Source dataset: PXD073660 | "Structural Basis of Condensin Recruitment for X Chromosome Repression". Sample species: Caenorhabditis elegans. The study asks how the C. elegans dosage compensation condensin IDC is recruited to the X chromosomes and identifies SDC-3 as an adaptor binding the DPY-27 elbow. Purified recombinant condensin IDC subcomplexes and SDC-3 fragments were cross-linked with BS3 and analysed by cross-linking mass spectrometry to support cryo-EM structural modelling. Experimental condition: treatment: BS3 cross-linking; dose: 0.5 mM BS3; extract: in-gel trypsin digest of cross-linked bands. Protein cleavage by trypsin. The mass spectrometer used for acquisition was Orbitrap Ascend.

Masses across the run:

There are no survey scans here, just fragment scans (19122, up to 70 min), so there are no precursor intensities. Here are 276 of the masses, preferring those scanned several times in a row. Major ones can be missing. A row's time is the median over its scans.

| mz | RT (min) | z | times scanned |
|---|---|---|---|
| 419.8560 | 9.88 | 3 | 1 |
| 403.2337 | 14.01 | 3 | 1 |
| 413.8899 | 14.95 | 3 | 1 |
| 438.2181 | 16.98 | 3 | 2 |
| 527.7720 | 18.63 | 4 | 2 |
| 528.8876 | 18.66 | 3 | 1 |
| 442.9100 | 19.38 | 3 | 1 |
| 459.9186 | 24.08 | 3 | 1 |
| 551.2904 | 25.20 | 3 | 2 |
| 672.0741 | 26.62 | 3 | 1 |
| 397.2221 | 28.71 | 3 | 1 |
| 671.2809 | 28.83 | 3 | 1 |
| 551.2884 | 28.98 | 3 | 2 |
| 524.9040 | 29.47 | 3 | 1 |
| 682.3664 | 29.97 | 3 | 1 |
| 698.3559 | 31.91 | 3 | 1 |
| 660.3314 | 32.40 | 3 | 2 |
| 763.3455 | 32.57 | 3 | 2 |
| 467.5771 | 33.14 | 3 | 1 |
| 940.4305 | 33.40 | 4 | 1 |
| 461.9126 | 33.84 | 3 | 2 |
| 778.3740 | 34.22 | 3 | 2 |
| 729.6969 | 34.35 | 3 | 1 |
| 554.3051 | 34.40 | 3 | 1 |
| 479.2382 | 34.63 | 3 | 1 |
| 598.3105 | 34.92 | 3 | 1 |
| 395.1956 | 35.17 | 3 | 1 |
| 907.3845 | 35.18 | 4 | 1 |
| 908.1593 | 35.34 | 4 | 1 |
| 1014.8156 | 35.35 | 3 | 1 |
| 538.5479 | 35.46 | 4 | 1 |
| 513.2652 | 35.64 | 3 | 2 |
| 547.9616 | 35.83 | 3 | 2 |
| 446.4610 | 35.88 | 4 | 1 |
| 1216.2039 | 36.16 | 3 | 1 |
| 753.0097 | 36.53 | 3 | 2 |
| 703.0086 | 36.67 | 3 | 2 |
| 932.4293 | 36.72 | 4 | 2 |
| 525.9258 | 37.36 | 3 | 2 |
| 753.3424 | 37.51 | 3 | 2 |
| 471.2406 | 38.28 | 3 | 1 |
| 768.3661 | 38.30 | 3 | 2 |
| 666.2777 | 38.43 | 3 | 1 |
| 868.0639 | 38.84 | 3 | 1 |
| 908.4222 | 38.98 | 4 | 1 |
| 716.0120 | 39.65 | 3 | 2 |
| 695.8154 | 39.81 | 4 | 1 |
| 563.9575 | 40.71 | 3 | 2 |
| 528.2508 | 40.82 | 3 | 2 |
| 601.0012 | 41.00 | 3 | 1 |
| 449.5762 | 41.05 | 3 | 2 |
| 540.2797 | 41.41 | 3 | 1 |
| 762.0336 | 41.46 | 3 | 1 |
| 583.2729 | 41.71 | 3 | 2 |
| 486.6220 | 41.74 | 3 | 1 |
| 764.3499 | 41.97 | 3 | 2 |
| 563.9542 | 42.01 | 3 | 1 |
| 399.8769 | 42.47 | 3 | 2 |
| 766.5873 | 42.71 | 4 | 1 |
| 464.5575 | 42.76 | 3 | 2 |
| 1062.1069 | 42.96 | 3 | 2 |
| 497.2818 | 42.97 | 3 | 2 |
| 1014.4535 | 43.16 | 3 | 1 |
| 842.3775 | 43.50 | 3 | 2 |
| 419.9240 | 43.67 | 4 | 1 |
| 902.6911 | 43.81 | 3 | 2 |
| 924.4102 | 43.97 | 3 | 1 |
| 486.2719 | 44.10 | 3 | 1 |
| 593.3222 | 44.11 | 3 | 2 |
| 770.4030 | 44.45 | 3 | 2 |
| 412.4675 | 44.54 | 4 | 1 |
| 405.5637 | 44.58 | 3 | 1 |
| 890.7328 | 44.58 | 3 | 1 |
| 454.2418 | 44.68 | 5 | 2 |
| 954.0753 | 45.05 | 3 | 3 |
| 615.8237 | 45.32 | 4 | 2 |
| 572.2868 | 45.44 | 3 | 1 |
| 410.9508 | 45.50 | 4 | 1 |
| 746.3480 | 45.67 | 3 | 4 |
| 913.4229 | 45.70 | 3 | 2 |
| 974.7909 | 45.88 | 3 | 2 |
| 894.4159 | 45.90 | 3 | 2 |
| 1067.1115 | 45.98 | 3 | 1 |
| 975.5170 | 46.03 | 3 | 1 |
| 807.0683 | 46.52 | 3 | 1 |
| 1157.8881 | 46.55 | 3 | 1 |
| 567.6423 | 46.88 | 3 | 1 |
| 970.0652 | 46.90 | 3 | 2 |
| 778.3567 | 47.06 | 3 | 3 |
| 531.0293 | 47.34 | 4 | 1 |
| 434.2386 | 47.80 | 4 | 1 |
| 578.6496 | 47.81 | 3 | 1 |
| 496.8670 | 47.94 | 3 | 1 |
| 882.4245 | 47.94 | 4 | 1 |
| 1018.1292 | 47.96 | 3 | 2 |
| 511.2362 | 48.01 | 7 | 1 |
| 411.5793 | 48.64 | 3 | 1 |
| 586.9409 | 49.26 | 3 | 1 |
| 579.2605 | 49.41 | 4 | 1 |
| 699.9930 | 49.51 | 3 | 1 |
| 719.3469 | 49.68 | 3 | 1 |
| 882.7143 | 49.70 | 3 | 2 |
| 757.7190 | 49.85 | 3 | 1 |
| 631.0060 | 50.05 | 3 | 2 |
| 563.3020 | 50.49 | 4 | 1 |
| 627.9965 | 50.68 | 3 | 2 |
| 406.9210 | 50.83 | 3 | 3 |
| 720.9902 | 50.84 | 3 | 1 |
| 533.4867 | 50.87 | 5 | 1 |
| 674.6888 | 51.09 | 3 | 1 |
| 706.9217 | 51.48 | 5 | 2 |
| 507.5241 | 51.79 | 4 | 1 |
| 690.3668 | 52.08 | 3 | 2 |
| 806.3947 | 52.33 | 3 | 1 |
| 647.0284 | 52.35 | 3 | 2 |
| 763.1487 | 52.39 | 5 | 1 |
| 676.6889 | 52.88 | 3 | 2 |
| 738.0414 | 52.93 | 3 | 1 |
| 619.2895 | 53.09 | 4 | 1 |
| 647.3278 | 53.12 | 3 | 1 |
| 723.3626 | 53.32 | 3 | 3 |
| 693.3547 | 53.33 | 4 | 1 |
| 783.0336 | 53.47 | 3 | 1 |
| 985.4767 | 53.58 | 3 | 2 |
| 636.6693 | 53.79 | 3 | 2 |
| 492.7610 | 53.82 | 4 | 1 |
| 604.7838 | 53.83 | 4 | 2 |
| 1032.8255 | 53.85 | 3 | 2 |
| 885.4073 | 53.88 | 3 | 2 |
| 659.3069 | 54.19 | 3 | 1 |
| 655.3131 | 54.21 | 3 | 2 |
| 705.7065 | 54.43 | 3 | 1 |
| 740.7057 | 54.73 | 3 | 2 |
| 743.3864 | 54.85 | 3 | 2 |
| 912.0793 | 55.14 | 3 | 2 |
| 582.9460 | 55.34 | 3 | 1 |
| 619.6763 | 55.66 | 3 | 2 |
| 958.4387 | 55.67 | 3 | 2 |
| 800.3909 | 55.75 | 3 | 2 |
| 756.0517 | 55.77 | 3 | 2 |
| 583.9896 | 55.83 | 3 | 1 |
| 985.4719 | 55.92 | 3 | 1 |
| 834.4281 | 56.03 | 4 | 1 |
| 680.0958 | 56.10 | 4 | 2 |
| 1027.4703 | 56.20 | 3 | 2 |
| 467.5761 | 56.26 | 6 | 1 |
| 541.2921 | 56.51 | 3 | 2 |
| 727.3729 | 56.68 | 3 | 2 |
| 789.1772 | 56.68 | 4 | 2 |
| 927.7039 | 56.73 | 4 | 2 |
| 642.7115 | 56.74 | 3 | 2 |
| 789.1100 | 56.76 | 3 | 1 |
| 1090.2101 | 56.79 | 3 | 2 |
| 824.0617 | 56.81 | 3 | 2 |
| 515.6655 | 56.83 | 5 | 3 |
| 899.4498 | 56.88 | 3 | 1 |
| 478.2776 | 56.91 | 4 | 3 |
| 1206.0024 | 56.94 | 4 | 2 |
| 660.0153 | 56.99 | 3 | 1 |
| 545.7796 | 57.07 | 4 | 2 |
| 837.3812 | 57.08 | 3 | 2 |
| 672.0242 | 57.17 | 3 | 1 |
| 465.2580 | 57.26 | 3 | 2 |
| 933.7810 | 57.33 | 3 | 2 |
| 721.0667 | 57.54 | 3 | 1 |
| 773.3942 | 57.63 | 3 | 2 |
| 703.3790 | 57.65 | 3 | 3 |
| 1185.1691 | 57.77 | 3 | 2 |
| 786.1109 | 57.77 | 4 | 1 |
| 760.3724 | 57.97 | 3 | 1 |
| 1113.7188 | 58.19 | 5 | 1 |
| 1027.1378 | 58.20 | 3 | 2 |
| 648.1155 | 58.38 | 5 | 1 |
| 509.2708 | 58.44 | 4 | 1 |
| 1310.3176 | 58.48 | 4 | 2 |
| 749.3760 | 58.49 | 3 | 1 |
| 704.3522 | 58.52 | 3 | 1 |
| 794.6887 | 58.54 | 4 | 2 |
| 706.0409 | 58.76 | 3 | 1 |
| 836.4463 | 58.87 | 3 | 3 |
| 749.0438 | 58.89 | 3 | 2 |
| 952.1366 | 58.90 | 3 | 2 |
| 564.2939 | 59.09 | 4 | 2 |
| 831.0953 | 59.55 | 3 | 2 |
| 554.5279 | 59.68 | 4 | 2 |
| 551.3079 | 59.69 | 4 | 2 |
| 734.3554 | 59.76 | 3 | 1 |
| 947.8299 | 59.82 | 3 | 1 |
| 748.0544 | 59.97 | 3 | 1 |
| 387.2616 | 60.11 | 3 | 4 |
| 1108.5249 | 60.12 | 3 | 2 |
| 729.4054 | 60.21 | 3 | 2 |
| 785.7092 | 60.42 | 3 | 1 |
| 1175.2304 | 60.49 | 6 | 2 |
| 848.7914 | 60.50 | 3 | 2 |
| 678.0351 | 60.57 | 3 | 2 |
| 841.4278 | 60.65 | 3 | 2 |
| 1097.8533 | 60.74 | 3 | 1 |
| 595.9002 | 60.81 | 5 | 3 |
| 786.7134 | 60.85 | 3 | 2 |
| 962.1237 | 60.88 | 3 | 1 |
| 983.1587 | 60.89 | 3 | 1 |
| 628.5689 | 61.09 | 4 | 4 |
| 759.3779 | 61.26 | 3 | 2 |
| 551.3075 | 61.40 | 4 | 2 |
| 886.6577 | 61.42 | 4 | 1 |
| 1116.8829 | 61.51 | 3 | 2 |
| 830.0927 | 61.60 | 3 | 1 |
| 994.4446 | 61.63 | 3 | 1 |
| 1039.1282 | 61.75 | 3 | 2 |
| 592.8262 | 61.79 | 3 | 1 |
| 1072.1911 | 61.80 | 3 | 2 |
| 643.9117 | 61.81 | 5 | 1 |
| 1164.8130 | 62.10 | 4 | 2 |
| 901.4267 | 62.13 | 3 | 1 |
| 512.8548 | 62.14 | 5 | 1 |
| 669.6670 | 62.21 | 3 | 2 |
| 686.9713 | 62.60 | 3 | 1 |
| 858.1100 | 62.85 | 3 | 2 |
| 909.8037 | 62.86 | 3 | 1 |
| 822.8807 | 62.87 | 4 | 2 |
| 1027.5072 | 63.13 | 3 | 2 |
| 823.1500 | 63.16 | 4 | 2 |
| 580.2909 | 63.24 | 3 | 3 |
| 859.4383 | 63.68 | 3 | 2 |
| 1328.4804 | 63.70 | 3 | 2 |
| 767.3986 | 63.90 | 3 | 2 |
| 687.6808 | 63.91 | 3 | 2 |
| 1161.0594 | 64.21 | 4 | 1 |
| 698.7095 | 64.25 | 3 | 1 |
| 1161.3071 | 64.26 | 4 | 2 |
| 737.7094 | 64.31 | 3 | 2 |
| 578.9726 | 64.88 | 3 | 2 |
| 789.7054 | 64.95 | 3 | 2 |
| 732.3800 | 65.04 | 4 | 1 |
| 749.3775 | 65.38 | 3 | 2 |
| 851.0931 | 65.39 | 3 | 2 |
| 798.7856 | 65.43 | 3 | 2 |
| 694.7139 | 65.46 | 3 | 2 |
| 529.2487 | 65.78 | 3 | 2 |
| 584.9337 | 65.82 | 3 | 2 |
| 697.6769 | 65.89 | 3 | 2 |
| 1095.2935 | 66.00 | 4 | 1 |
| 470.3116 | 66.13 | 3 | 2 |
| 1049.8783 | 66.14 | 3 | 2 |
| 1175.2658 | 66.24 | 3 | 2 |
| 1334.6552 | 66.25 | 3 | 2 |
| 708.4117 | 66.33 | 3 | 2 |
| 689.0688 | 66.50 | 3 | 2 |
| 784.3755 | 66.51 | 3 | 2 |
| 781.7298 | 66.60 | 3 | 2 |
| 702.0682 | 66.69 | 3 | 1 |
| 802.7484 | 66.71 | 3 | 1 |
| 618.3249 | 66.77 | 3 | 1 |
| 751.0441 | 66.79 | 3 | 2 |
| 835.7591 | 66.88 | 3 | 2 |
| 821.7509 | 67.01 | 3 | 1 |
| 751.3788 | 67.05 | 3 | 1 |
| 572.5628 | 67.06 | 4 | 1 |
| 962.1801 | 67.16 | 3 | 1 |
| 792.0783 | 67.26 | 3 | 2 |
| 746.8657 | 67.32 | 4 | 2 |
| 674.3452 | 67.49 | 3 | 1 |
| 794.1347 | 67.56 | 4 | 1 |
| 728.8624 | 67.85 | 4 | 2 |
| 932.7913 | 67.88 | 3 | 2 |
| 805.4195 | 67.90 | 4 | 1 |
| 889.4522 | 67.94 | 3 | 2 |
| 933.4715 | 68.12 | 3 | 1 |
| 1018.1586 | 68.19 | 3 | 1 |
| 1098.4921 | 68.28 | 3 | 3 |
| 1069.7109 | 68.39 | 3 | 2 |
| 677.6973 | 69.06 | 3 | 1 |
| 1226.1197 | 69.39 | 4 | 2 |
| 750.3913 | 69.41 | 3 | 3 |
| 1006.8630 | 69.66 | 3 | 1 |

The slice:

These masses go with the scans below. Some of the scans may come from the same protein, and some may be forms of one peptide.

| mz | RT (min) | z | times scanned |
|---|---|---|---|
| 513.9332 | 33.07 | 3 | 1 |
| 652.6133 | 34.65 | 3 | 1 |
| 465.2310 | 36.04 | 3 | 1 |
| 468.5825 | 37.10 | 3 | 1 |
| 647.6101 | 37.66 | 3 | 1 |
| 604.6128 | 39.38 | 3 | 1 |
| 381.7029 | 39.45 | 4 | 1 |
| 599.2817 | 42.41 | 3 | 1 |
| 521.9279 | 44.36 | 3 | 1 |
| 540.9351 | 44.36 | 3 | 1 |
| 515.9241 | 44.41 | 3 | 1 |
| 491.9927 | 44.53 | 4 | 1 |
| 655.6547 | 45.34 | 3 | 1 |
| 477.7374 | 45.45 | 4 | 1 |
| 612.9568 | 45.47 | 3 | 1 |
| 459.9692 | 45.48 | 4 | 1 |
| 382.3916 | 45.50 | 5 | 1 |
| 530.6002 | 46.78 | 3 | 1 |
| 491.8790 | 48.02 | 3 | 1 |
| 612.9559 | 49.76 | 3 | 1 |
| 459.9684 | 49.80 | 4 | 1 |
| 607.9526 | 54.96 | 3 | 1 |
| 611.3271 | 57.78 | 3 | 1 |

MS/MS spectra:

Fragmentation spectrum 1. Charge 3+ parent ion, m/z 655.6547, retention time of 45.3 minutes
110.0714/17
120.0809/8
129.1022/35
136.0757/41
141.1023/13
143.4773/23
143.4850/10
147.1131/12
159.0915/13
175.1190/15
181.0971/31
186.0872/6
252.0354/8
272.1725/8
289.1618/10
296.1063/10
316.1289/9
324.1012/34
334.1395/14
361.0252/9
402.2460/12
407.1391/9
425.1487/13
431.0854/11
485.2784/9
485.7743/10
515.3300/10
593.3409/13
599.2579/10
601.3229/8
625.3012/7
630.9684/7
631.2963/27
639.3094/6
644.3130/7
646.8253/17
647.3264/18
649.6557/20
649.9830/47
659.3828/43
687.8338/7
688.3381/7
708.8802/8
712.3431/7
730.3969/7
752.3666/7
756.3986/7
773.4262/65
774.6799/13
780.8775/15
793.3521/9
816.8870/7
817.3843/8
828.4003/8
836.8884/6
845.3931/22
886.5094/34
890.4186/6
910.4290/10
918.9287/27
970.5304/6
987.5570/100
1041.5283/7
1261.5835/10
Candidates:
1. KFEWLSDEEAHFNK[Carbamidomethyl]K | moderate, 70%
Interpreted peaks: {"110.0714": "Imm-H", "120.0809": "Imm-F", "129.1022": "y1-H2O", "147.1131": "y1", "159.0915": "Imm-W", "593.3409": "y4", "631.2963": "y10 2+", "649.6557": "prec-H2O 3+", "649.9830": "prec-NH3 3+", "687.8338": "y11 2+", "688.3381": "y11 2+ iso1", "730.3969": "y5", "780.8775": "y12 2+", "836.8884": "y13-NH3 2+", "845.3931": "y13 2+", "910.4290": "y14-NH3 2+", "918.9287": "y14 2+", "1041.5283": "y8-H2O", "1261.5835": "y10"}

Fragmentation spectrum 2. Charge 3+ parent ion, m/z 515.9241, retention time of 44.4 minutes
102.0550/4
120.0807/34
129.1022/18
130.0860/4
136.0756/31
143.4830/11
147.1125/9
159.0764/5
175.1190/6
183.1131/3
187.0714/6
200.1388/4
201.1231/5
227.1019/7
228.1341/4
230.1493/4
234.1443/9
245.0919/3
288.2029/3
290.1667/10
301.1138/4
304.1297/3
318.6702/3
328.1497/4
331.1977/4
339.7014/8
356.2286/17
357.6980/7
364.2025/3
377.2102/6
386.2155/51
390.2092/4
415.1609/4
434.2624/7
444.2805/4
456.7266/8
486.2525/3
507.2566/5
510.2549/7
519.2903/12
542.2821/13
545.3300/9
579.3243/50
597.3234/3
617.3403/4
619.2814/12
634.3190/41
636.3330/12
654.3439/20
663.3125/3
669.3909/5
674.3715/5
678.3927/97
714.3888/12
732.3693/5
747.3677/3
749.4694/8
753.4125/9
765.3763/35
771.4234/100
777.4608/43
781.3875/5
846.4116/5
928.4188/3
Candidates:
1. KGGLYDFE[Dehydrated]GYTVSK | high, 90%
Interpreted peaks: {"120.0807": "Imm-F", "129.1022": "y1-H2O", "130.0860": "y1-NH3", "136.0756": "Imm-Y", "147.1125": "y1", "228.1341": "GGL internal", "234.1443": "y2", "318.6702": "y6-H2O 2+", "356.2286": "b4", "434.2624": "y4", "456.7266": "y8 2+", "519.2903": "b5", "597.3234": "y5", "634.3190": "b6", "636.3330": "y6-H2O", "654.3439": "y6", "747.3677": "y7-H2O", "765.3763": "y7", "781.3875": "b7"}

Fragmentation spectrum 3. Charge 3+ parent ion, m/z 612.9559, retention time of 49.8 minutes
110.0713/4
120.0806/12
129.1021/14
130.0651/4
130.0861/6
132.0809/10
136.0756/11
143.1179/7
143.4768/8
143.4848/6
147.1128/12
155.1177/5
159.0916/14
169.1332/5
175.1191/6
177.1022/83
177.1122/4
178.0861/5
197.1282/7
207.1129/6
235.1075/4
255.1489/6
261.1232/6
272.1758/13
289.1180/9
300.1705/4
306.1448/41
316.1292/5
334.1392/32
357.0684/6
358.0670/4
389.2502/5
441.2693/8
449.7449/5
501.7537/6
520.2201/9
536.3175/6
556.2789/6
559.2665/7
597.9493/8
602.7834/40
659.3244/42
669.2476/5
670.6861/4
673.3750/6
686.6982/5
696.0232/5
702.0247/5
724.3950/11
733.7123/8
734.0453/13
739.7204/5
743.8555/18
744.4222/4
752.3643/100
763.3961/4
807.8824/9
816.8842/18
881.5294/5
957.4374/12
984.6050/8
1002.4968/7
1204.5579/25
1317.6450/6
Candidates:
1. [Carbamidomethyl]-FEWLSDEEAHFNKK | moderate, 65%
2. FE[Carbamidomethyl]WLSDEEAHFNKK | very low, 10%
The site of the modification is ambiguous.
Interpreted peaks (first sequence): {"110.0713": "Imm-H", "120.0806": "Imm-F", "129.1021": "y1-H2O", "130.0861": "y1-NH3", "147.1128": "y1", "159.0916": "Imm-W", "177.1022": "a1", "272.1758": "WL-CO internal", "300.1705": "WL internal", "306.1448": "a2", "316.1292": "b2-H2O", "334.1392": "b2", "389.2502": "y3", "501.7537": "y8 2+", "520.2201": "b3", "536.3175": "y4", "559.2665": "y9 2+", "602.7834": "y10 2+", "659.3244": "y11 2+", "673.3750": "y5", "743.8555": "y12-NH3 2+", "752.3643": "y12 2+", "807.8824": "y13-H2O 2+", "816.8842": "y13 2+", "1002.4968": "y8", "1204.5579": "y10", "1317.6450": "y11"}

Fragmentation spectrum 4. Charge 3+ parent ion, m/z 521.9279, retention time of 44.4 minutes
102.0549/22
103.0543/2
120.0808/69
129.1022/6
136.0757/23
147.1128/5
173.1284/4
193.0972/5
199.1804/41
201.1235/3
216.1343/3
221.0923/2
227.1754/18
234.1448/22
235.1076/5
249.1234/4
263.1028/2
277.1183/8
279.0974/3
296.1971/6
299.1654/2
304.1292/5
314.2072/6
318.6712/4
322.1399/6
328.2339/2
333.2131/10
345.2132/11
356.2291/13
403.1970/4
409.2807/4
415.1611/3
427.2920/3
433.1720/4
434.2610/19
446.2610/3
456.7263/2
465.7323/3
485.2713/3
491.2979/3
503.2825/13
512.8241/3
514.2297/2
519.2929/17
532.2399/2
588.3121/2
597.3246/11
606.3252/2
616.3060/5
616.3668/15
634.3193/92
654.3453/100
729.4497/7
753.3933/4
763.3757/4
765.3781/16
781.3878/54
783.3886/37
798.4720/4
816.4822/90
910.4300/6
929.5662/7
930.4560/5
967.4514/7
Compared with scan 2, this peptide measures about 18.01 Da heavier. The peaks in common include scan 2's b5, b6, b7, y1, y2, y4, y5 and y6. Moved by the same mass, divided by the ion's charge: that scan's y7 to 783.3886, y8 2+ to 465.7323.
Candidates:
1. KGGLYDFEGYTVSK | very high, 99%
Interpreted peaks: {"102.0549": "Imm-E", "120.0808": "Imm-F", "129.1022": "y1-H2O", "136.0757": "Imm-Y", "147.1128": "y1", "173.1284": "TV-CO internal", "193.0972": "GY-CO internal", "201.1235": "TV internal", "216.1343": "y2-H2O", "221.0923": "GY internal", "234.1448": "y2", "235.1076": "DF-CO internal", "249.1234": "FE-CO internal", "263.1028": "DF internal", "277.1183": "FE internal", "279.0974": "YD internal", "299.1654": "y5 2+", "304.1292": "GYT-H2O internal", "318.6712": "y6-H2O 2+", "322.1399": "GYT internal", "328.2339": "a4", "333.2131": "y3", "356.2291": "b4", "434.2610": "y4", "456.7263": "y8-H2O 2+", "465.7323": "y8 2+", "491.2979": "a5", "519.2929": "b5", "597.3246": "y5", "606.3252": "a6", "616.3060": "b6-H2O", "634.3193": "b6", "654.3453": "y6", "753.3933": "a7", "763.3757": "b7-H2O", "765.3781": "y7-H2O", "781.3878": "b7", "783.3886": "y7", "910.4300": "b8", "930.4560": "y8", "967.4514": "b9"}

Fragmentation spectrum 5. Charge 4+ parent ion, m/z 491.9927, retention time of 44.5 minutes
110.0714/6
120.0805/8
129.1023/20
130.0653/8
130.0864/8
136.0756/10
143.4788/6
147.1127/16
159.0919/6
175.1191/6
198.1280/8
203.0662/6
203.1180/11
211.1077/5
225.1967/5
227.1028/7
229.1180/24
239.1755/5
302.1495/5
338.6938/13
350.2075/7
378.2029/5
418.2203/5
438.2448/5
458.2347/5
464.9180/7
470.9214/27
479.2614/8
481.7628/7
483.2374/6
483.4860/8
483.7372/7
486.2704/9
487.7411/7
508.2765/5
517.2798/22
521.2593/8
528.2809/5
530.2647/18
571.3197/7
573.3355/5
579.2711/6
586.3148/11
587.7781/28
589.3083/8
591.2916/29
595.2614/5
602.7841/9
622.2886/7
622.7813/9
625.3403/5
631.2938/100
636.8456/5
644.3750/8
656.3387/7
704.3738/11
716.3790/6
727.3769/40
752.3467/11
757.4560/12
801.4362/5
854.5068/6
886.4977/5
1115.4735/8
Candidates:
1. KFEWLSDEEAH[Carbamidomethyl]FNKK | very low, 20%
2. KFEWLSDEEAHFNK[Carbamidomethyl]K | very low, 15%
The site of the modification is ambiguous.
Interpreted peaks (first sequence): {"110.0714": "Imm-H", "120.0805": "Imm-F", "129.1023": "y1-H2O", "130.0864": "y1-NH3", "147.1127": "y1", "159.0919": "Imm-W", "487.7411": "prec-NH3 4+", "521.2593": "y8-H2O 2+", "530.2647": "y8 2+", "587.7781": "y9 2+", "591.2916": "b4", "622.2886": "y10-H2O 2+", "622.7813": "y10-NH3 2+", "631.2938": "y10 2+", "704.3738": "b5", "801.4362": "y6"}

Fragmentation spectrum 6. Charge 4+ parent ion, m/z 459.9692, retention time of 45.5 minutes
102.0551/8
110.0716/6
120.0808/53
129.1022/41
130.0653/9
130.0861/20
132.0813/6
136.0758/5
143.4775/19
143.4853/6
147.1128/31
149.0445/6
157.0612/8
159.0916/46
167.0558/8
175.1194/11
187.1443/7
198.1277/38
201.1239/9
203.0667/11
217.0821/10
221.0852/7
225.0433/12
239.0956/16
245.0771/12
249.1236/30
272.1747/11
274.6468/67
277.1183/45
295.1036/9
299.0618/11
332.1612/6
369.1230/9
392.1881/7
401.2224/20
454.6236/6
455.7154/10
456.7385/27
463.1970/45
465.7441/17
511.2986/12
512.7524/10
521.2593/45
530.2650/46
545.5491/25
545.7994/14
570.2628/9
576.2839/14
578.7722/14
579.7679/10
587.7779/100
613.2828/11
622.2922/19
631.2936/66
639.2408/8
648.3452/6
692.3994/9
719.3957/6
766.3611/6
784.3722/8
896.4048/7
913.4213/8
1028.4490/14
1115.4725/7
Candidates:
1. FEWLSDEEAH[Carbamidomethyl]FNKK | very low, 35%
2. FEWLSDEEAHFNK[Carbamidomethyl]K | very low, 35%
The site of the modification is ambiguous.
Interpreted peaks (first sequence): {"102.0551": "Imm-E", "110.0716": "Imm-H", "120.0808": "Imm-F", "129.1022": "y1-H2O", "130.0861": "y1-NH3", "147.1128": "y1", "159.0916": "Imm-W", "201.1239": "LS internal", "203.0667": "SD internal", "217.0821": "DE-CO internal", "245.0771": "DE internal", "249.1236": "a2", "277.1183": "b2", "392.1881": "y9 3+", "401.2224": "y6 2+", "455.7154": "prec-NH3 4+", "456.7385": "y7-H2O 2+", "463.1970": "b3", "465.7441": "y7 2+", "521.2593": "y8-H2O 2+", "530.2650": "y8 2+", "576.2839": "b4", "578.7722": "y9-H2O 2+", "587.7779": "y9 2+", "622.2922": "y10-H2O 2+", "631.2936": "y10 2+"}

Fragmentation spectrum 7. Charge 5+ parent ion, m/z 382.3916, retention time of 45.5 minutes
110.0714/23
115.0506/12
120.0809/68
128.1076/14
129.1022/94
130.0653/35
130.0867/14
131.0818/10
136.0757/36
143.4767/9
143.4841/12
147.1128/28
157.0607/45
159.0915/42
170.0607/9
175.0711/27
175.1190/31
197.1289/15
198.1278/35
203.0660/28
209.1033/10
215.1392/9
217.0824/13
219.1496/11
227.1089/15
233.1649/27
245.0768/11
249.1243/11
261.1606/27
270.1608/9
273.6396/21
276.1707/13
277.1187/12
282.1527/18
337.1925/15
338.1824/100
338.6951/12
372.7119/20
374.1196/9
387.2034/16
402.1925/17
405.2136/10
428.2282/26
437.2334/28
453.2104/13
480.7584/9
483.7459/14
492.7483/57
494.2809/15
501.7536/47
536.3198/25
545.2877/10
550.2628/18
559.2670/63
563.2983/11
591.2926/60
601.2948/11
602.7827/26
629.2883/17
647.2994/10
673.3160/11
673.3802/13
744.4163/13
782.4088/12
Candidates:
1. KFEWLSDEEAHFNKK | very high, 99%
Interpreted peaks: {"110.0714": "Imm-H", "120.0809": "Imm-F", "129.1022": "y1-H2O", "130.0867": "y1-NH3", "147.1128": "y1", "159.0915": "Imm-W", "175.0711": "SD-CO internal", "203.0660": "SD internal", "209.1033": "AH internal", "217.0824": "DE-CO internal", "245.0768": "DE internal", "249.1243": "FE-CO internal", "276.1707": "b2", "277.1187": "FE internal", "337.1925": "y5 2+", "372.7119": "y6 2+", "374.1196": "DEE internal", "387.2034": "b3-H2O", "402.1925": "y10 3+", "405.2136": "b3", "428.2282": "y7-H2O 2+", "437.2334": "y7 2+", "492.7483": "y8-H2O 2+", "501.7536": "y8 2+", "536.3198": "y4", "550.2628": "y9-H2O 2+", "559.2670": "y9 2+", "563.2983": "a4", "591.2926": "b4", "602.7827": "y10 2+", "673.3802": "y5", "744.4163": "y6"}

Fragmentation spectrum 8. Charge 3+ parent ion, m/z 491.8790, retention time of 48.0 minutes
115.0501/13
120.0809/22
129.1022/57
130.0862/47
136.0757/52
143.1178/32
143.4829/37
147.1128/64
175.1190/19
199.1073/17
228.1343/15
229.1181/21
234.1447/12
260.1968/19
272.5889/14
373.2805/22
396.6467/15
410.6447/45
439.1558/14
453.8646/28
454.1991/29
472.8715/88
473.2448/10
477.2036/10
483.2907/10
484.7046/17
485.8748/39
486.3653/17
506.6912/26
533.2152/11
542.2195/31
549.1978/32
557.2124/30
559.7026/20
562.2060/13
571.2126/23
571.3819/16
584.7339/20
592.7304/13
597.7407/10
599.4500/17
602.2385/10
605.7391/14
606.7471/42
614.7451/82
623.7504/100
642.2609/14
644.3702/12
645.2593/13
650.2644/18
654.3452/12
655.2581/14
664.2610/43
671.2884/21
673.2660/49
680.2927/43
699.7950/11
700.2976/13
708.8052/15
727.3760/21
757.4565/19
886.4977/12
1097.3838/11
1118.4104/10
Relative to scan 4, this peptide measures about 90.15 Da lighter. Shared peaks include scan 4's y1, y2 and y6.
Candidates:
1. GGLYDFEGYTVSK with a calcium ion in place of two protons (+37.947 Da); the site is not settled | high, 90%
Interpreted peaks: {"115.0501": "b2", "120.0809": "Imm-F", "129.1022": "y1-H2O", "130.0862": "y1-NH3", "136.0757": "Imm-Y", "147.1128": "y1", "228.1343": "b3", "234.1447": "y2", "453.8646": "y11 3+", "454.1991": "y11 3+ iso1", "472.8715": "y12 3+", "485.8748": "prec-H2O 3+", "533.2152": "y9-H2O 2+", "542.2195": "y9 2+", "614.7451": "y10-H2O 2+", "623.7504": "y10 2+", "654.3452": "y6", "671.2884": "y11-H2O 2+", "680.2927": "y11 2+", "699.7950": "y12-H2O 2+", "700.2976": "y12-H2O 2+ iso1", "708.8052": "y12 2+"}

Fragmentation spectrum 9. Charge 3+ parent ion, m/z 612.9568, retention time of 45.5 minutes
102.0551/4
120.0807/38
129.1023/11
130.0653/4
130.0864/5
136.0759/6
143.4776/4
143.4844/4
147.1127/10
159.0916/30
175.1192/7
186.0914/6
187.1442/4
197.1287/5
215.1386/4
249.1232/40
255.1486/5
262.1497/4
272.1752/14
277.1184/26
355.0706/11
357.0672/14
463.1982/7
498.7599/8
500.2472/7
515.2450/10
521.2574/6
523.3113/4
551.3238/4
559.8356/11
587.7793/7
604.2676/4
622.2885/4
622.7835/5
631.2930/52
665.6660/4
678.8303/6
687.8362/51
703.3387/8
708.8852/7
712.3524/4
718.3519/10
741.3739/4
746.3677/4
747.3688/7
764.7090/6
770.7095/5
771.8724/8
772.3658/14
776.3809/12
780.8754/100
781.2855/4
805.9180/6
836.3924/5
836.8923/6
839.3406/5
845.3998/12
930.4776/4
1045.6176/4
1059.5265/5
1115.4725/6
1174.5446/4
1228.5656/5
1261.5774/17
Candidates:
1. FEWLSDEEAH[Carbamidomethyl]FNKK | very low, 30%
2. FEWLSDEEAHFNK[Carbamidomethyl]K | very low, 30%
3. FEWLSDEE[Carbamidomethyl]AHFNKK | very low, 10%
The site of the modification is ambiguous.
Interpreted peaks (first sequence): {"102.0551": "Imm-E", "120.0807": "Imm-F", "129.1023": "y1-H2O", "130.0864": "y1-NH3", "147.1127": "y1", "159.0916": "Imm-W", "249.1232": "a2", "277.1184": "b2", "463.1982": "b3", "521.2574": "y8-H2O 2+", "587.7793": "y9 2+", "622.2885": "y10-H2O 2+", "622.7835": "y10-NH3 2+", "631.2930": "y10 2+", "678.8303": "y11-H2O 2+", "687.8362": "y11 2+", "771.8724": "y12-H2O 2+", "772.3658": "y12-NH3 2+", "780.8754": "y12 2+", "836.3924": "y13-H2O 2+", "836.8923": "y13-NH3 2+", "845.3998": "y13 2+", "930.4776": "y7", "1059.5265": "y8", "1174.5446": "y9", "1261.5774": "y10"}

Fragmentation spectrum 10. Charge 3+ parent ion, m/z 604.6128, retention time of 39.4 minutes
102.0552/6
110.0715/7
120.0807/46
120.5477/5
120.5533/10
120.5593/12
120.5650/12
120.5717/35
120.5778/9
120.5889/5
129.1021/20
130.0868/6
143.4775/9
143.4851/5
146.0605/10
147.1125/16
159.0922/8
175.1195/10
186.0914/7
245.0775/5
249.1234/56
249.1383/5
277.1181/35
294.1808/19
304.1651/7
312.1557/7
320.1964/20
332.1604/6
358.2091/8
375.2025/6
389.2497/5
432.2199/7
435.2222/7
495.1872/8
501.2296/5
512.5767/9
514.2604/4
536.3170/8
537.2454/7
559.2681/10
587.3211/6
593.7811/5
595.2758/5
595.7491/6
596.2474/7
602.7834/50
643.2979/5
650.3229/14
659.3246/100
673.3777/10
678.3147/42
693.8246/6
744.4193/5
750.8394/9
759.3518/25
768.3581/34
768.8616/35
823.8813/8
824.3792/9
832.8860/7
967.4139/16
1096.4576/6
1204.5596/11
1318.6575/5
Against scan 7, the neutral mass is about 96.11 Da lighter. The peaks in common include that scan's y1, y4, y5, y6, y9 2+ and y10 2+. Moved by the same mass: that scan's b4 to 495.1872 (b3 here).
Candidates:
1. FEW[Dioxidation]LSDEEAHFNKK | high, 90%
Interpreted peaks: {"102.0552": "Imm-E", "110.0715": "Imm-H", "120.0807": "Imm-F", "129.1021": "y1-H2O", "130.0868": "y1-NH3", "147.1125": "y1", "159.0922": "Imm-W", "245.0775": "DE internal", "249.1234": "a2", "277.1181": "b2", "304.1651": "W[Dioxidation]L-CO internal", "332.1604": "W[Dioxidation]L internal", "389.2497": "y3", "495.1872": "b3", "512.5767": "y12 3+", "536.3170": "y4", "559.2681": "y9 2+", "593.7811": "y10-H2O 2+", "602.7834": "y10 2+", "650.3229": "y11-H2O 2+", "659.3246": "y11 2+", "673.3777": "y5", "744.4193": "y6", "759.3518": "y12-H2O 2+", "768.3581": "y12 2+", "768.8616": "y12 2+ iso1", "823.8813": "y13-H2O 2+", "824.3792": "y13-H2O 2+ iso1", "832.8860": "y13 2+", "1204.5596": "y10"}

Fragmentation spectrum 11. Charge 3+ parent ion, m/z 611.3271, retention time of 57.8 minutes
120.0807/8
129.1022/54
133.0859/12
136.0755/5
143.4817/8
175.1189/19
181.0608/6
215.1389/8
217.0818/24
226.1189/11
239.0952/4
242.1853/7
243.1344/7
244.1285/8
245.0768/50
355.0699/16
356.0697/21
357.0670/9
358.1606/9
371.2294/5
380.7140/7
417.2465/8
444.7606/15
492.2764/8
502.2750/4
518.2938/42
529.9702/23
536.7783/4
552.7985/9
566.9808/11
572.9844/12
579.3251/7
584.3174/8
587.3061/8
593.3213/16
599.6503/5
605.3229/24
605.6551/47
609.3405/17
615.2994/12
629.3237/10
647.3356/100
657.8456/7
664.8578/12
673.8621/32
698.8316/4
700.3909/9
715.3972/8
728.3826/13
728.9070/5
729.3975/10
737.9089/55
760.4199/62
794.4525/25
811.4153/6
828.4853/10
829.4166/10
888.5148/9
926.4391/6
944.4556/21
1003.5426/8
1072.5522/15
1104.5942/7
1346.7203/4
Candidates:
1. DEIKELTDKIETLER | very high, 99%
Interpreted peaks: {"175.1189": "y1", "215.1389": "LT internal", "217.0818": "a2", "242.1853": "IK internal", "243.1344": "EI internal", "244.1285": "DK internal", "245.0768": "b2", "358.1606": "b3", "371.2294": "EIK internal", "380.7140": "y6 2+", "417.2465": "y3", "444.7606": "y7 2+", "492.2764": "y12 3+", "502.2750": "y8 2+", "518.2938": "y4", "529.9702": "y13 3+", "536.7783": "b9 2+", "552.7985": "y9 2+", "572.9844": "y14 3+", "584.3174": "b10-H2O 2+", "587.3061": "a5", "593.3213": "b10 2+", "605.3229": "prec-H2O 3+", "605.6551": "prec-NH3 3+", "609.3405": "y10 2+", "615.2994": "b5", "629.3237": "y5-H2O", "647.3356": "y5", "657.8456": "b11 2+", "664.8578": "y11-H2O 2+", "673.8621": "y11 2+", "700.3909": "a6", "728.3826": "b6", "728.9070": "y12-H2O 2+", "729.3975": "y12-NH3 2+", "737.9089": "y12 2+", "760.4199": "y6", "794.4525": "y13 2+", "811.4153": "b7-H2O", "888.5148": "y7", "926.4391": "b8-H2O", "944.4556": "b8", "1003.5426": "y8", "1072.5522": "b9", "1104.5942": "y9", "1346.7203": "y11"}

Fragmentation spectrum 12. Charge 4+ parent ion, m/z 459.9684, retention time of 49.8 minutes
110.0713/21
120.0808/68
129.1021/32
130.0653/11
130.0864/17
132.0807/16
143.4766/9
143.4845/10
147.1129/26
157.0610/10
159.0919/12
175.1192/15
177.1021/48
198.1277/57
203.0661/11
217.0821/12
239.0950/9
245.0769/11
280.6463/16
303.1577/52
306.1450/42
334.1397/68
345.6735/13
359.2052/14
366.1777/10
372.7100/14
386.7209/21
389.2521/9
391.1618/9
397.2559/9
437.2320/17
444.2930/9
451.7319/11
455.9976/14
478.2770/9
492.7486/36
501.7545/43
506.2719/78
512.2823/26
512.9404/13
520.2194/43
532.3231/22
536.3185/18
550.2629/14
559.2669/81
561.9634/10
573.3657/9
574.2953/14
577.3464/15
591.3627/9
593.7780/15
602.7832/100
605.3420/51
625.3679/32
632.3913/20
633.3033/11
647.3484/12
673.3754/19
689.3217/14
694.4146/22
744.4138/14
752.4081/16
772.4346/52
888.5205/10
Against scan 10, the neutral mass is about 25.03 Da heavier. Recurring here: scan 10's y1, y3, y4, y5, y6, y9 2+ and y10 2+. Shifted by that mass: scan 10's b3 to 520.2194.
Candidates:
1. [Carbamidomethyl]-FEWLSDEEAHFNKK | low, 55%
2. FE[Carbamidomethyl]WLSDEEAHFNKK | very low, 20%
The site of the modification is ambiguous.
Interpreted peaks (first sequence): {"110.0713": "Imm-H", "120.0808": "Imm-F", "129.1021": "y1-H2O", "130.0864": "y1-NH3", "147.1129": "y1", "159.0919": "Imm-W", "177.1021": "a1", "203.0661": "SD internal", "217.0821": "DE-CO internal", "245.0769": "DE internal", "306.1450": "a2", "334.1397": "b2", "372.7100": "y6 2+", "389.2521": "y3", "437.2320": "y7 2+", "492.7486": "y8-H2O 2+", "501.7545": "y8 2+", "520.2194": "b3", "536.3185": "y4", "550.2629": "y9-H2O 2+", "559.2669": "y9 2+", "593.7780": "y10-H2O 2+", "602.7832": "y10 2+", "633.3033": "b4", "673.3754": "y5", "744.4138": "y6"}

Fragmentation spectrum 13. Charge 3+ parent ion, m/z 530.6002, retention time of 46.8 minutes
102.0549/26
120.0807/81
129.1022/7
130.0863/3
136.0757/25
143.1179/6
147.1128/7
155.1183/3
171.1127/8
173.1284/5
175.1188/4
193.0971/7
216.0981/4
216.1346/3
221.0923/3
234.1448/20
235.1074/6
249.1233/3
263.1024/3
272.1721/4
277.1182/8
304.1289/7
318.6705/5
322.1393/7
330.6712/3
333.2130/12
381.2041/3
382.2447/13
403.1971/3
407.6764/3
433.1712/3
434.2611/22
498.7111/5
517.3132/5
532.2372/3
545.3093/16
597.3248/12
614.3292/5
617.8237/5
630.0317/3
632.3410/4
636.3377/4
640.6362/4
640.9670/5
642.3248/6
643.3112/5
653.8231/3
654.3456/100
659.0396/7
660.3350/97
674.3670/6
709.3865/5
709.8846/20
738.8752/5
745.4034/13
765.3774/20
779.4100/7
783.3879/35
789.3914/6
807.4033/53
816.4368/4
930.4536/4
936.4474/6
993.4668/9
Compared with scan 4, this peptide measures about 26.02 Da heavier. Recurring here: scan 4's y1, y2, y3, y4, y5, y6, y7 and y8. Shifted by that mass: that scan's b4 to 382.2447, b5 to 545.3093, b6 to 660.3350, b7 to 807.4033, b8 to 936.4474.
Candidates:
1. [Delta:H(2)C(2)]-KGGLYDFEGYTVSK | high, 85%
Interpreted peaks: {"102.0549": "Imm-E", "120.0807": "Imm-F", "129.1022": "y1-H2O", "130.0863": "y1-NH3", "136.0757": "Imm-Y", "143.1179": "GL-CO internal", "147.1128": "y1", "155.1183": "b1", "171.1127": "GL internal", "193.0971": "GY-CO internal", "216.1346": "y2-H2O", "221.0923": "GY internal", "234.1448": "y2", "235.1074": "DF-CO internal", "249.1233": "FE-CO internal", "263.1024": "DF internal", "277.1182": "FE internal", "304.1289": "GYT-H2O internal", "318.6705": "y6-H2O 2+", "322.1393": "GYT internal", "330.6712": "b6 2+", "333.2130": "y3", "382.2447": "b4", "434.2611": "y4", "517.3132": "a5", "545.3093": "b5", "597.3248": "y5", "632.3410": "a6", "636.3377": "y6-H2O", "642.3248": "b6-H2O", "643.3112": "b6-NH3", "654.3456": "y6", "660.3350": "b6", "765.3774": "y7-H2O", "779.4100": "a7", "783.3879": "y7", "789.3914": "b7-H2O", "807.4033": "b7", "930.4536": "y8", "936.4474": "b8", "993.4668": "b9"}

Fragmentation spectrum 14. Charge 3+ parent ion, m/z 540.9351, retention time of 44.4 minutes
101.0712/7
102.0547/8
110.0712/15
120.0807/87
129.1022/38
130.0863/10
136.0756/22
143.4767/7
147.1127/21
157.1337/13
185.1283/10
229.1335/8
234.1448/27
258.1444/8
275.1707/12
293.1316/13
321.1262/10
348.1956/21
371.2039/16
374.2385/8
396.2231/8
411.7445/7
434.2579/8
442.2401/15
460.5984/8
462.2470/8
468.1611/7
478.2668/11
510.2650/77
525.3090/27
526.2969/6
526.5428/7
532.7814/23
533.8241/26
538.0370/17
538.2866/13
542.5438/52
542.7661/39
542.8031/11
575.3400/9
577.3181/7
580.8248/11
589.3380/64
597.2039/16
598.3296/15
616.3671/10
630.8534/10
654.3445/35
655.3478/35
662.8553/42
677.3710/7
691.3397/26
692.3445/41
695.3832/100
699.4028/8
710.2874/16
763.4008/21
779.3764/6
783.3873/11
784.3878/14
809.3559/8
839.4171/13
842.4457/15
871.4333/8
Candidates:
1. [Carbamidomethyl]-KGGLYDFEGYTVSK | very low, 15%
2. K[Carbamidomethyl]GGLYDFEGYTVSK | very low, 10%
3. KGGLYD[Carbamidomethyl]FEGYTVSK | very low, 5%
The site of the modification is ambiguous.
Interpreted peaks (first sequence): {"102.0547": "Imm-E", "120.0807": "Imm-F", "129.1022": "y1-H2O", "130.0863": "y1-NH3", "136.0756": "Imm-Y", "147.1127": "y1", "234.1448": "y2", "396.2231": "b4-NH3", "434.2579": "y4", "654.3445": "y6", "691.3397": "b6", "783.3873": "y7"}

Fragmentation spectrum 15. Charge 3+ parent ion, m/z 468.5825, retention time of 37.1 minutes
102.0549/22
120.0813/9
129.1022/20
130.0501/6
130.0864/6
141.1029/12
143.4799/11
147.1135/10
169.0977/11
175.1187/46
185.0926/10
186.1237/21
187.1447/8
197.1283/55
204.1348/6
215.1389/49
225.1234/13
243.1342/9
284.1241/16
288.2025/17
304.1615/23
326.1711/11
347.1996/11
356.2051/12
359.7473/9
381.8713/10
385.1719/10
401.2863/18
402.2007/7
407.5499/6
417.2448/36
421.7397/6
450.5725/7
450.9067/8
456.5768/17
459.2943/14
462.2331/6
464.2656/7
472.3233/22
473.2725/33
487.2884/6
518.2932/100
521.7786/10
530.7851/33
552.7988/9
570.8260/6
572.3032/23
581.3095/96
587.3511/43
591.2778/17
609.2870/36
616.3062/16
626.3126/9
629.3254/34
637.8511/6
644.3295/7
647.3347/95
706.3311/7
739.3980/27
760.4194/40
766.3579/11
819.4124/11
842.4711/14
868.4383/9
Against scan 11, the neutral mass is about 428.23 Da lighter. The peaks in common include that scan's y1, y3, y4, y5 and y6. Shifted by that mass: scan 11's b9 to 644.3295 (b5 here).
Candidates:
1. ELTDK[Carbamidomethyl]IETLER | high, 85%
Interpreted peaks: {"102.0549": "a1", "175.1187": "y1", "215.1389": "a2", "225.1234": "b2-H2O", "243.1342": "b2", "304.1615": "y2", "326.1711": "b3-H2O", "402.2007": "TDK[Carbamidomethyl] internal", "417.2448": "y3", "464.2656": "y7-H2O 2+", "473.2725": "y7 2+", "518.2932": "y4", "521.7786": "y8-H2O 2+", "530.7851": "y8 2+", "572.3032": "y9-H2O 2+", "581.3095": "y9 2+", "626.3126": "b5-H2O", "629.3254": "y5-H2O", "637.8511": "y10 2+", "644.3295": "b5", "647.3347": "y5", "739.3980": "b6-H2O", "760.4194": "y6", "868.4383": "b7-H2O"}

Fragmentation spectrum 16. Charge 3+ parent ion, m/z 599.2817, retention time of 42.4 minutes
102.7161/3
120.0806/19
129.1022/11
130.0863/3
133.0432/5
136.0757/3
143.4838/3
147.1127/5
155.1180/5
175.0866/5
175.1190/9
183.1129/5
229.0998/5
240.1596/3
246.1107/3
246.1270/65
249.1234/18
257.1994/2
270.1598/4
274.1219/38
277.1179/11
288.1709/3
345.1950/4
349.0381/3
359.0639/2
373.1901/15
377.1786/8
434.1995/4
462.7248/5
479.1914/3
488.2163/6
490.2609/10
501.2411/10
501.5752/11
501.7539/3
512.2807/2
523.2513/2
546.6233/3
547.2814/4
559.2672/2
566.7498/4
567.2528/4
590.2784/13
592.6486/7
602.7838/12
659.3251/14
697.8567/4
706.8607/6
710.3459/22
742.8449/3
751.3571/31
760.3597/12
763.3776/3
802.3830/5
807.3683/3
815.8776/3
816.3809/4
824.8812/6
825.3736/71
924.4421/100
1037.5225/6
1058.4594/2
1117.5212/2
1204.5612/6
Against scan 10, this peptide measures about 15.99 Da lighter. Shared peaks include scan 10's b2, y1, y9 2+, y10, y10 2+ and y11 2+. Shifted by that mass, divided by the ion's charge: scan 10's b3 to 479.1914, y12 2+ to 760.3597, y13 2+ to 824.8812.
Candidates:
1. FEW[Oxidation]LSDEEAHFNKK | high, 90%
Interpreted peaks: {"120.0806": "Imm-F", "129.1022": "y1-H2O", "130.0863": "y1-NH3", "147.1127": "y1", "249.1234": "a2", "257.1994": "y2-H2O", "277.1179": "b2", "479.1914": "b3", "501.7539": "y8 2+", "559.2672": "y9 2+", "602.7838": "y10 2+", "659.3251": "y11 2+", "751.3571": "y12-H2O 2+", "760.3597": "y12 2+", "815.8776": "y13-H2O 2+", "816.3809": "y13-H2O 2+ iso1", "824.8812": "y13 2+", "825.3736": "b13 2+", "1117.5212": "y9", "1204.5612": "y10"}

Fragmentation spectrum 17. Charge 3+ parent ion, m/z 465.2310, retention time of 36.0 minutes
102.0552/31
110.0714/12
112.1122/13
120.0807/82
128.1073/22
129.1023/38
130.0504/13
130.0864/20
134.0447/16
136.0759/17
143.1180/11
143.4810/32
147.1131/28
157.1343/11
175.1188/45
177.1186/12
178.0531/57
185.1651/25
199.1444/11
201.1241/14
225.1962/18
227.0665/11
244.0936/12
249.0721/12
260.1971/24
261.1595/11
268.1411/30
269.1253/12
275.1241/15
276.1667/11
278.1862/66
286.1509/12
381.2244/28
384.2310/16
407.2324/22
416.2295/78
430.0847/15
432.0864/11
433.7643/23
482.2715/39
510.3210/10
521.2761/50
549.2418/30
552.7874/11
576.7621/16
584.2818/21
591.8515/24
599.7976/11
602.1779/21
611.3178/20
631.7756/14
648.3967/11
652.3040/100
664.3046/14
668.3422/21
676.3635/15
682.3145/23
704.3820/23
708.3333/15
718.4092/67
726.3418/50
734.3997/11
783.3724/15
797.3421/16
Candidates:
1. ERIT[Dehydrated]EDFNM[Oxidation]LK | low, 45%
2. ERITE[Dehydrated]DFNM[Oxidation]LK | low, 40%
The site of the modification is ambiguous.
Interpreted peaks (first sequence): {"102.0552": "a1", "120.0807": "Imm-F", "129.1023": "y1-H2O", "130.0864": "y1-NH3", "147.1131": "y1", "260.1971": "y2", "268.1411": "b2-H2O", "269.1253": "b2-NH3", "286.1509": "b2", "381.2244": "b3-H2O", "407.2324": "y3", "482.2715": "b4", "521.2761": "y4", "611.3178": "b5", "668.3422": "y5", "708.3333": "b6-H2O", "726.3418": "b6", "783.3724": "y6"}

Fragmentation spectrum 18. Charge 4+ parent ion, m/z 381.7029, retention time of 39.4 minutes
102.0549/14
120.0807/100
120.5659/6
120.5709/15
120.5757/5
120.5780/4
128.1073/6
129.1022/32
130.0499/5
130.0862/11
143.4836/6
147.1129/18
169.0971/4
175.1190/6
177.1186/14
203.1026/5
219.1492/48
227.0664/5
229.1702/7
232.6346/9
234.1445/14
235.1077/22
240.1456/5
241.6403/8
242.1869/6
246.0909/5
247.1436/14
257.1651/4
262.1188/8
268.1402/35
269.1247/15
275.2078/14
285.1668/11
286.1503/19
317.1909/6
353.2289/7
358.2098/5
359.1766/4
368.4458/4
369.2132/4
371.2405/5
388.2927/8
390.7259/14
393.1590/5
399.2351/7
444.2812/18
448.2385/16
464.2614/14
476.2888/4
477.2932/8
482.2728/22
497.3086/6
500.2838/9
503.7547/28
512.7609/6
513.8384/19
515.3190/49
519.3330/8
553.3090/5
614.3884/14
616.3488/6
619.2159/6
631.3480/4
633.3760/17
Candidates:
1. ERITEDFNMLKK | very high, 99%
Interpreted peaks: {"102.0549": "a1", "120.0807": "Imm-F", "129.1022": "y1-H2O", "130.0862": "y1-NH3", "147.1129": "y1", "241.6403": "b4-H2O 2+", "242.1869": "LK internal", "246.0909": "NM internal", "262.1188": "FN internal", "268.1402": "b2-H2O", "269.1247": "b2-NH3", "275.2078": "y2", "286.1503": "b2", "317.1909": "y5 2+", "359.1766": "NML internal", "371.2405": "a3", "388.2927": "y3", "390.7259": "y6 2+", "393.1590": "FNM internal", "399.2351": "b3", "448.2385": "y7 2+", "482.2728": "b4-H2O", "500.2838": "b4", "503.7547": "y8-H2O 2+", "512.7609": "y8 2+", "519.3330": "y4", "616.3488": "y5-NH3", "633.3760": "y5"}

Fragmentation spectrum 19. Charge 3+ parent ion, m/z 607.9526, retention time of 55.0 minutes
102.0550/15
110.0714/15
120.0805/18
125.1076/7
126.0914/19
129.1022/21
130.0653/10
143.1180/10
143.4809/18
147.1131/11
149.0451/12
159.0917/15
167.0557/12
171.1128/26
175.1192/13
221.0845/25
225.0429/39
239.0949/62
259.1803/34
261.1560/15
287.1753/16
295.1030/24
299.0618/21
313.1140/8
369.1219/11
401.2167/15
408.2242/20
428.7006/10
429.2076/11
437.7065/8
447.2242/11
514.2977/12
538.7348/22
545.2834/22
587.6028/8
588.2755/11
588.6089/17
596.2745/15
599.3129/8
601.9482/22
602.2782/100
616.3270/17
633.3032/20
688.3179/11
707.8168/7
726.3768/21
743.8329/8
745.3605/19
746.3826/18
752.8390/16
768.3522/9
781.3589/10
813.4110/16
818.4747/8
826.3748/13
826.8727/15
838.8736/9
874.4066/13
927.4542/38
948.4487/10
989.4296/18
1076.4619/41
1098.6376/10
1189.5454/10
Candidates:
1. [Acetyl]-KFEWLSDEEAHFNK | high, 90%
Interpreted peaks: {"102.0550": "Imm-E", "110.0714": "Imm-H", "120.0805": "Imm-F", "129.1022": "y1-H2O", "143.1180": "a1", "147.1131": "y1", "159.0917": "Imm-W", "171.1128": "b1", "261.1560": "y2", "408.2242": "y3", "428.7006": "y7-H2O 2+", "437.7065": "y7 2+", "447.2242": "b3", "538.7348": "y9 2+", "545.2834": "y4", "601.9482": "prec-H2O 3+", "602.2782": "prec-NH3 3+", "616.3270": "y5", "633.3032": "b4", "688.3179": "y11 2+", "707.8168": "b11 2+", "743.8329": "y12-H2O 2+", "745.3605": "y6", "746.3826": "b5", "752.8390": "y12 2+", "781.3589": "b12 2+", "826.3748": "y13 2+", "826.8727": "y13 2+ iso1", "874.4066": "y7", "948.4487": "b7", "989.4296": "y8", "1076.4619": "y9", "1189.5454": "y10"}

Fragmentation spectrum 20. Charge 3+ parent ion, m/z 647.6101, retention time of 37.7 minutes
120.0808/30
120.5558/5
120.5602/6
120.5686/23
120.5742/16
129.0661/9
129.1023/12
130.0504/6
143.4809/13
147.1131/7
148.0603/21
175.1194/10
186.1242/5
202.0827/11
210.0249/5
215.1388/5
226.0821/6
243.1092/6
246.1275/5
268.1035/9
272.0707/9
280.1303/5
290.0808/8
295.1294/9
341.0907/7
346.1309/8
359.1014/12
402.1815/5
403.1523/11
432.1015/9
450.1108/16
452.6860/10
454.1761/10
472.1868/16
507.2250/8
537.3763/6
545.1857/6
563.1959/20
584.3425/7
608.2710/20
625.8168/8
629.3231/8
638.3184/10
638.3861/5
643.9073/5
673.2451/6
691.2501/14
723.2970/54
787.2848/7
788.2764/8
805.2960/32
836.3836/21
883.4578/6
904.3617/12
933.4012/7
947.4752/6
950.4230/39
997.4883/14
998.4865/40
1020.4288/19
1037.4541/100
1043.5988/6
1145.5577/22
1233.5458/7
Candidates:
1. [Acetyl]-SC[Carbamidomethyl]C[Carbamidomethyl]IQNVSNLDTC[Carbamidomethyl]EAK | moderate, 80%
Interpreted peaks: {"129.1023": "y1-H2O", "130.0504": "b1", "147.1131": "y1", "202.0827": "SN internal", "243.1092": "QN internal", "272.0707": "b2-H2O", "290.0808": "b2", "402.1815": "C[Carbamidomethyl]IQ internal", "432.1015": "b3-H2O", "450.1108": "b3", "507.2250": "y4", "545.1857": "b4-H2O", "563.1959": "b4", "608.2710": "y5", "673.2451": "b5-H2O", "691.2501": "b5", "723.2970": "y6", "787.2848": "b6-H2O", "788.2764": "b6-NH3", "805.2960": "b6", "836.3836": "y7", "904.3617": "b7", "933.4012": "y8-NH3", "950.4230": "y8", "1020.4288": "y9-NH3", "1037.4541": "y9", "1233.5458": "y11-NH3"}

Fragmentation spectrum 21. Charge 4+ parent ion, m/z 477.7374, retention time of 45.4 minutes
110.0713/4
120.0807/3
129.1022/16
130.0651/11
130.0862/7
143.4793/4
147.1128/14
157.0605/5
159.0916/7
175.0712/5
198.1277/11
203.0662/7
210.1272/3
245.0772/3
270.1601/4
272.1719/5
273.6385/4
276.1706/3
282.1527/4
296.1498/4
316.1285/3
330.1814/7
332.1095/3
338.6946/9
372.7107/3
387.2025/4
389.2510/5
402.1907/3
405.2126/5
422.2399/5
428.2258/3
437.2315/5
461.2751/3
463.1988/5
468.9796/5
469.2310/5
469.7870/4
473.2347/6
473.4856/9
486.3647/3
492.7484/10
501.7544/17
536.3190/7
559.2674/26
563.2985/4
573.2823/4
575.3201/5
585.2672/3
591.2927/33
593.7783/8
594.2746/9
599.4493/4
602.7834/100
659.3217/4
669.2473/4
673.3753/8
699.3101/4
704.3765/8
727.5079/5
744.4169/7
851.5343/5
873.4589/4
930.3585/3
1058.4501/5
The same neutral mass as scan 7, in a different charge state and at about the same time. Shared peaks include that scan's y5, y6, y6 2+, y7 2+, y8 2+, y9 2+, y10 2+ and y10 3+.
Candidates:
1. KFEWLSDEEAHFNKK | very high, 99%
Interpreted peaks: {"110.0713": "Imm-H", "120.0807": "Imm-F", "129.1022": "y1-H2O", "130.0862": "y1-NH3", "147.1128": "y1", "159.0916": "Imm-W", "175.0712": "SD-CO internal", "203.0662": "SD internal", "245.0772": "DE internal", "276.1706": "b2", "296.1498": "b4 2+", "316.1285": "EW internal", "332.1095": "SDE internal", "372.7107": "y6 2+", "387.2025": "b3-H2O", "389.2510": "y3", "402.1907": "y10 3+", "405.2126": "b3", "428.2258": "y7-H2O 2+", "437.2315": "y7 2+", "463.1988": "FEW internal", "473.2347": "prec-H2O 4+", "473.4856": "prec-NH3 4+", "492.7484": "y8-H2O 2+", "501.7544": "y8 2+", "536.3190": "y4", "559.2674": "y9 2+", "563.2985": "a4", "573.2823": "b4-H2O", "591.2927": "b4", "593.7783": "y10-H2O 2+", "594.2746": "y10-NH3 2+", "602.7834": "y10 2+", "659.3217": "y11 2+", "673.3753": "y5", "704.3765": "b5", "744.4169": "y6", "873.4589": "y7"}

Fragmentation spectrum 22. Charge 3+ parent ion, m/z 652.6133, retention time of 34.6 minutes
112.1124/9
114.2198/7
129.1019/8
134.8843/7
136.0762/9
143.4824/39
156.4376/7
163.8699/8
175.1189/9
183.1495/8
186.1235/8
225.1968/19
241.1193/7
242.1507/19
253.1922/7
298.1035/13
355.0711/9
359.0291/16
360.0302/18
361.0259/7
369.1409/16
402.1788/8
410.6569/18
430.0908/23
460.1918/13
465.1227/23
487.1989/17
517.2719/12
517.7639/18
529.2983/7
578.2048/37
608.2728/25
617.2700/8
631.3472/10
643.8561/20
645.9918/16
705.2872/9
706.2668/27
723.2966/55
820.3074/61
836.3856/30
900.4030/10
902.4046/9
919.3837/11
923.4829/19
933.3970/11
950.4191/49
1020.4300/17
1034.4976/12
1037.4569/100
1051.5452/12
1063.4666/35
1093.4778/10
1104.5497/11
Candidates:
1. [Carbamidomethyl]-SC[Carbamidomethyl]C[Carbamidomethyl]IQNVSNLDTC[Carbamidomethyl]EAK | high, 90%
Interpreted peaks: {"129.1019": "y1-H2O", "242.1507": "IQ internal", "402.1788": "C[Carbamidomethyl]IQ internal", "465.1227": "b3", "578.2048": "b4", "608.2728": "y5", "617.2700": "y11-NH3 2+", "705.2872": "y6-H2O", "706.2668": "b5", "723.2966": "y6", "820.3074": "b6", "836.3856": "y7", "919.3837": "b7", "933.3970": "y8-NH3", "950.4191": "y8", "1020.4300": "y9-NH3", "1037.4569": "y9"}

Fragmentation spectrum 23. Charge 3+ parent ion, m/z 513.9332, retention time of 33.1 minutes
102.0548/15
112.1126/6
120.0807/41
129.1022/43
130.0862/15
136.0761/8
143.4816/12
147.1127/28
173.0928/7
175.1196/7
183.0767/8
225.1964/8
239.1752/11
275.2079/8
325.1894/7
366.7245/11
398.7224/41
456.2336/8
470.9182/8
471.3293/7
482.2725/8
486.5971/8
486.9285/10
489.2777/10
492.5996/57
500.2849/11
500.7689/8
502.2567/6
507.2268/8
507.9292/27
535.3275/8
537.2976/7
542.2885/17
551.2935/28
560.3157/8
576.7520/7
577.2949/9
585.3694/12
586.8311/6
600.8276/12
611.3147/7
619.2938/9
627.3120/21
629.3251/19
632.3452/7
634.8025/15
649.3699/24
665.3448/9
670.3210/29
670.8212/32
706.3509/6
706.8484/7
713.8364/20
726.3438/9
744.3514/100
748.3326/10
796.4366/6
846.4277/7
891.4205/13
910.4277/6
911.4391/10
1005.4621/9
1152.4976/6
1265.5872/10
Against scan 18, the neutral mass is about 16.00 Da heavier. Shared peaks include that scan's b4, y1 and y2. Moved by the same mass, divided by the ion's charge: scan 18's y4 to 535.3275, y5 to 649.3699, y5 2+ to 325.1894, y6 2+ to 398.7224, y7 2+ to 456.2336.
Candidates:
1. ERITEDFNM[Oxidation]LKK | very high, 99%
Interpreted peaks: {"102.0548": "a1", "120.0807": "Imm-F", "129.1022": "y1-H2O", "130.0862": "y1-NH3", "147.1127": "y1", "275.2079": "y2", "325.1894": "y5 2+", "366.7245": "y6-CH4SO 2+", "398.7224": "y6 2+", "456.2336": "y7 2+", "470.9182": "y11 3+", "471.3293": "y4-CH4SO", "482.2725": "b4-H2O", "492.5996": "prec-CH4SO 3+", "500.2849": "b4", "507.9292": "prec-H2O 3+", "535.3275": "y4", "576.7520": "b9 2+", "585.3694": "y5-CH4SO", "611.3147": "b5-H2O", "629.3251": "b5", "632.3452": "y5-NH3", "649.3699": "y5", "726.3438": "b6-H2O", "744.3514": "b6", "796.4366": "y6", "891.4205": "b7", "1005.4621": "b8", "1152.4976": "b9", "1265.5872": "b10"}

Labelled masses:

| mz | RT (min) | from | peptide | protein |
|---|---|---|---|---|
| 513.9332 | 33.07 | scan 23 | ERITEDFNM[Oxidation]LKK | mix-1 |
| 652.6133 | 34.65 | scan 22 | [Carbamidomethyl]-SC[Carbamidomethyl]C[Carbamidomethyl]IQNVSNLDTC[Carbamidomethyl]EAK | mix-1 |
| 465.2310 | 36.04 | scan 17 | ERIT[Dehydrated]EDFNM[Oxidation]LK (site uncertain) | mix-1 |
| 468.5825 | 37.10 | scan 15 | ELTDK[Carbamidomethyl]IETLER | mix-1 |
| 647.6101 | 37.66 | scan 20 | [Acetyl]-SC[Carbamidomethyl]C[Carbamidomethyl]IQNVSNLDTC[Carbamidomethyl]EAK (uncertain) | mix-1, if the peptide is right |
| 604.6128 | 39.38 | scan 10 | FEW[Dioxidation]LSDEEAHFNKK | mix-1 |
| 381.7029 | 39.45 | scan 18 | ERITEDFNMLKK | mix-1 |
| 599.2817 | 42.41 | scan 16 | FEW[Oxidation]LSDEEAHFNKK | mix-1 |
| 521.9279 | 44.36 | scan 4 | KGGLYDFEGYTVSK | mix-1 |
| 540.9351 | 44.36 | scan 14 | [Carbamidomethyl]-KGGLYDFEGYTVSK (only a guess) | mix-1, if the peptide is right |
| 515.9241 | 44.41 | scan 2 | KGGLYDFE[Dehydrated]GYTVSK | mix-1 |
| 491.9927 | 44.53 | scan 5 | KFEWLSDEEAH[Carbamidomethyl]FNKK (only a guess) | mix-1, if the peptide is right |
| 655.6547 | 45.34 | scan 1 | KFEWLSDEEAHFNK[Carbamidomethyl]K (uncertain) | mix-1, if the peptide is right |
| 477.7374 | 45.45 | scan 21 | KFEWLSDEEAHFNKK | mix-1 |
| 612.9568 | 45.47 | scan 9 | FEWLSDEEAH[Carbamidomethyl]FNKK (only a guess) | mix-1, if the peptide is right |
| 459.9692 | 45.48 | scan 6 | FEWLSDEEAH[Carbamidomethyl]FNKK (only a guess) | mix-1, if the peptide is right |
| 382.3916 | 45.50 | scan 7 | KFEWLSDEEAHFNKK | mix-1 |
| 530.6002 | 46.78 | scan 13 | [Delta:H(2)C(2)]-KGGLYDFEGYTVSK | mix-1 |
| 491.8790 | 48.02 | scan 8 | GGLYDFEGYTVSK + a calcium ion in place of two protons (+37.947 Da) (site open) | mix-1 |
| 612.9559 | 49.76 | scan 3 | [Carbamidomethyl]-FEWLSDEEAHFNKK (uncertain) | mix-1, if the peptide is right |
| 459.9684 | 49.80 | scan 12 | [Carbamidomethyl]-FEWLSDEEAHFNKK (uncertain) | mix-1, if the peptide is right |
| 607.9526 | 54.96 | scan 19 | [Acetyl]-KFEWLSDEEAHFNK | mix-1 |
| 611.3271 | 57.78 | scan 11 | DEIKELTDKIETLER | mix-1 |

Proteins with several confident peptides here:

- Scans 2, 4, 7, 8, 10, 11, 13, 15, 16, 17, 18, 19, 21, 22 and 23: 10 peptides of Mitotic chromosome and X-chromosome-associated protein mix-1 (mix-1, Q09591). These scans cover residues 952-979, 982-1012 and 1021-1032 of its 1244 residues. Scans 1, 3, 5, 6, 9, 12, 14 and 20 may belong here too.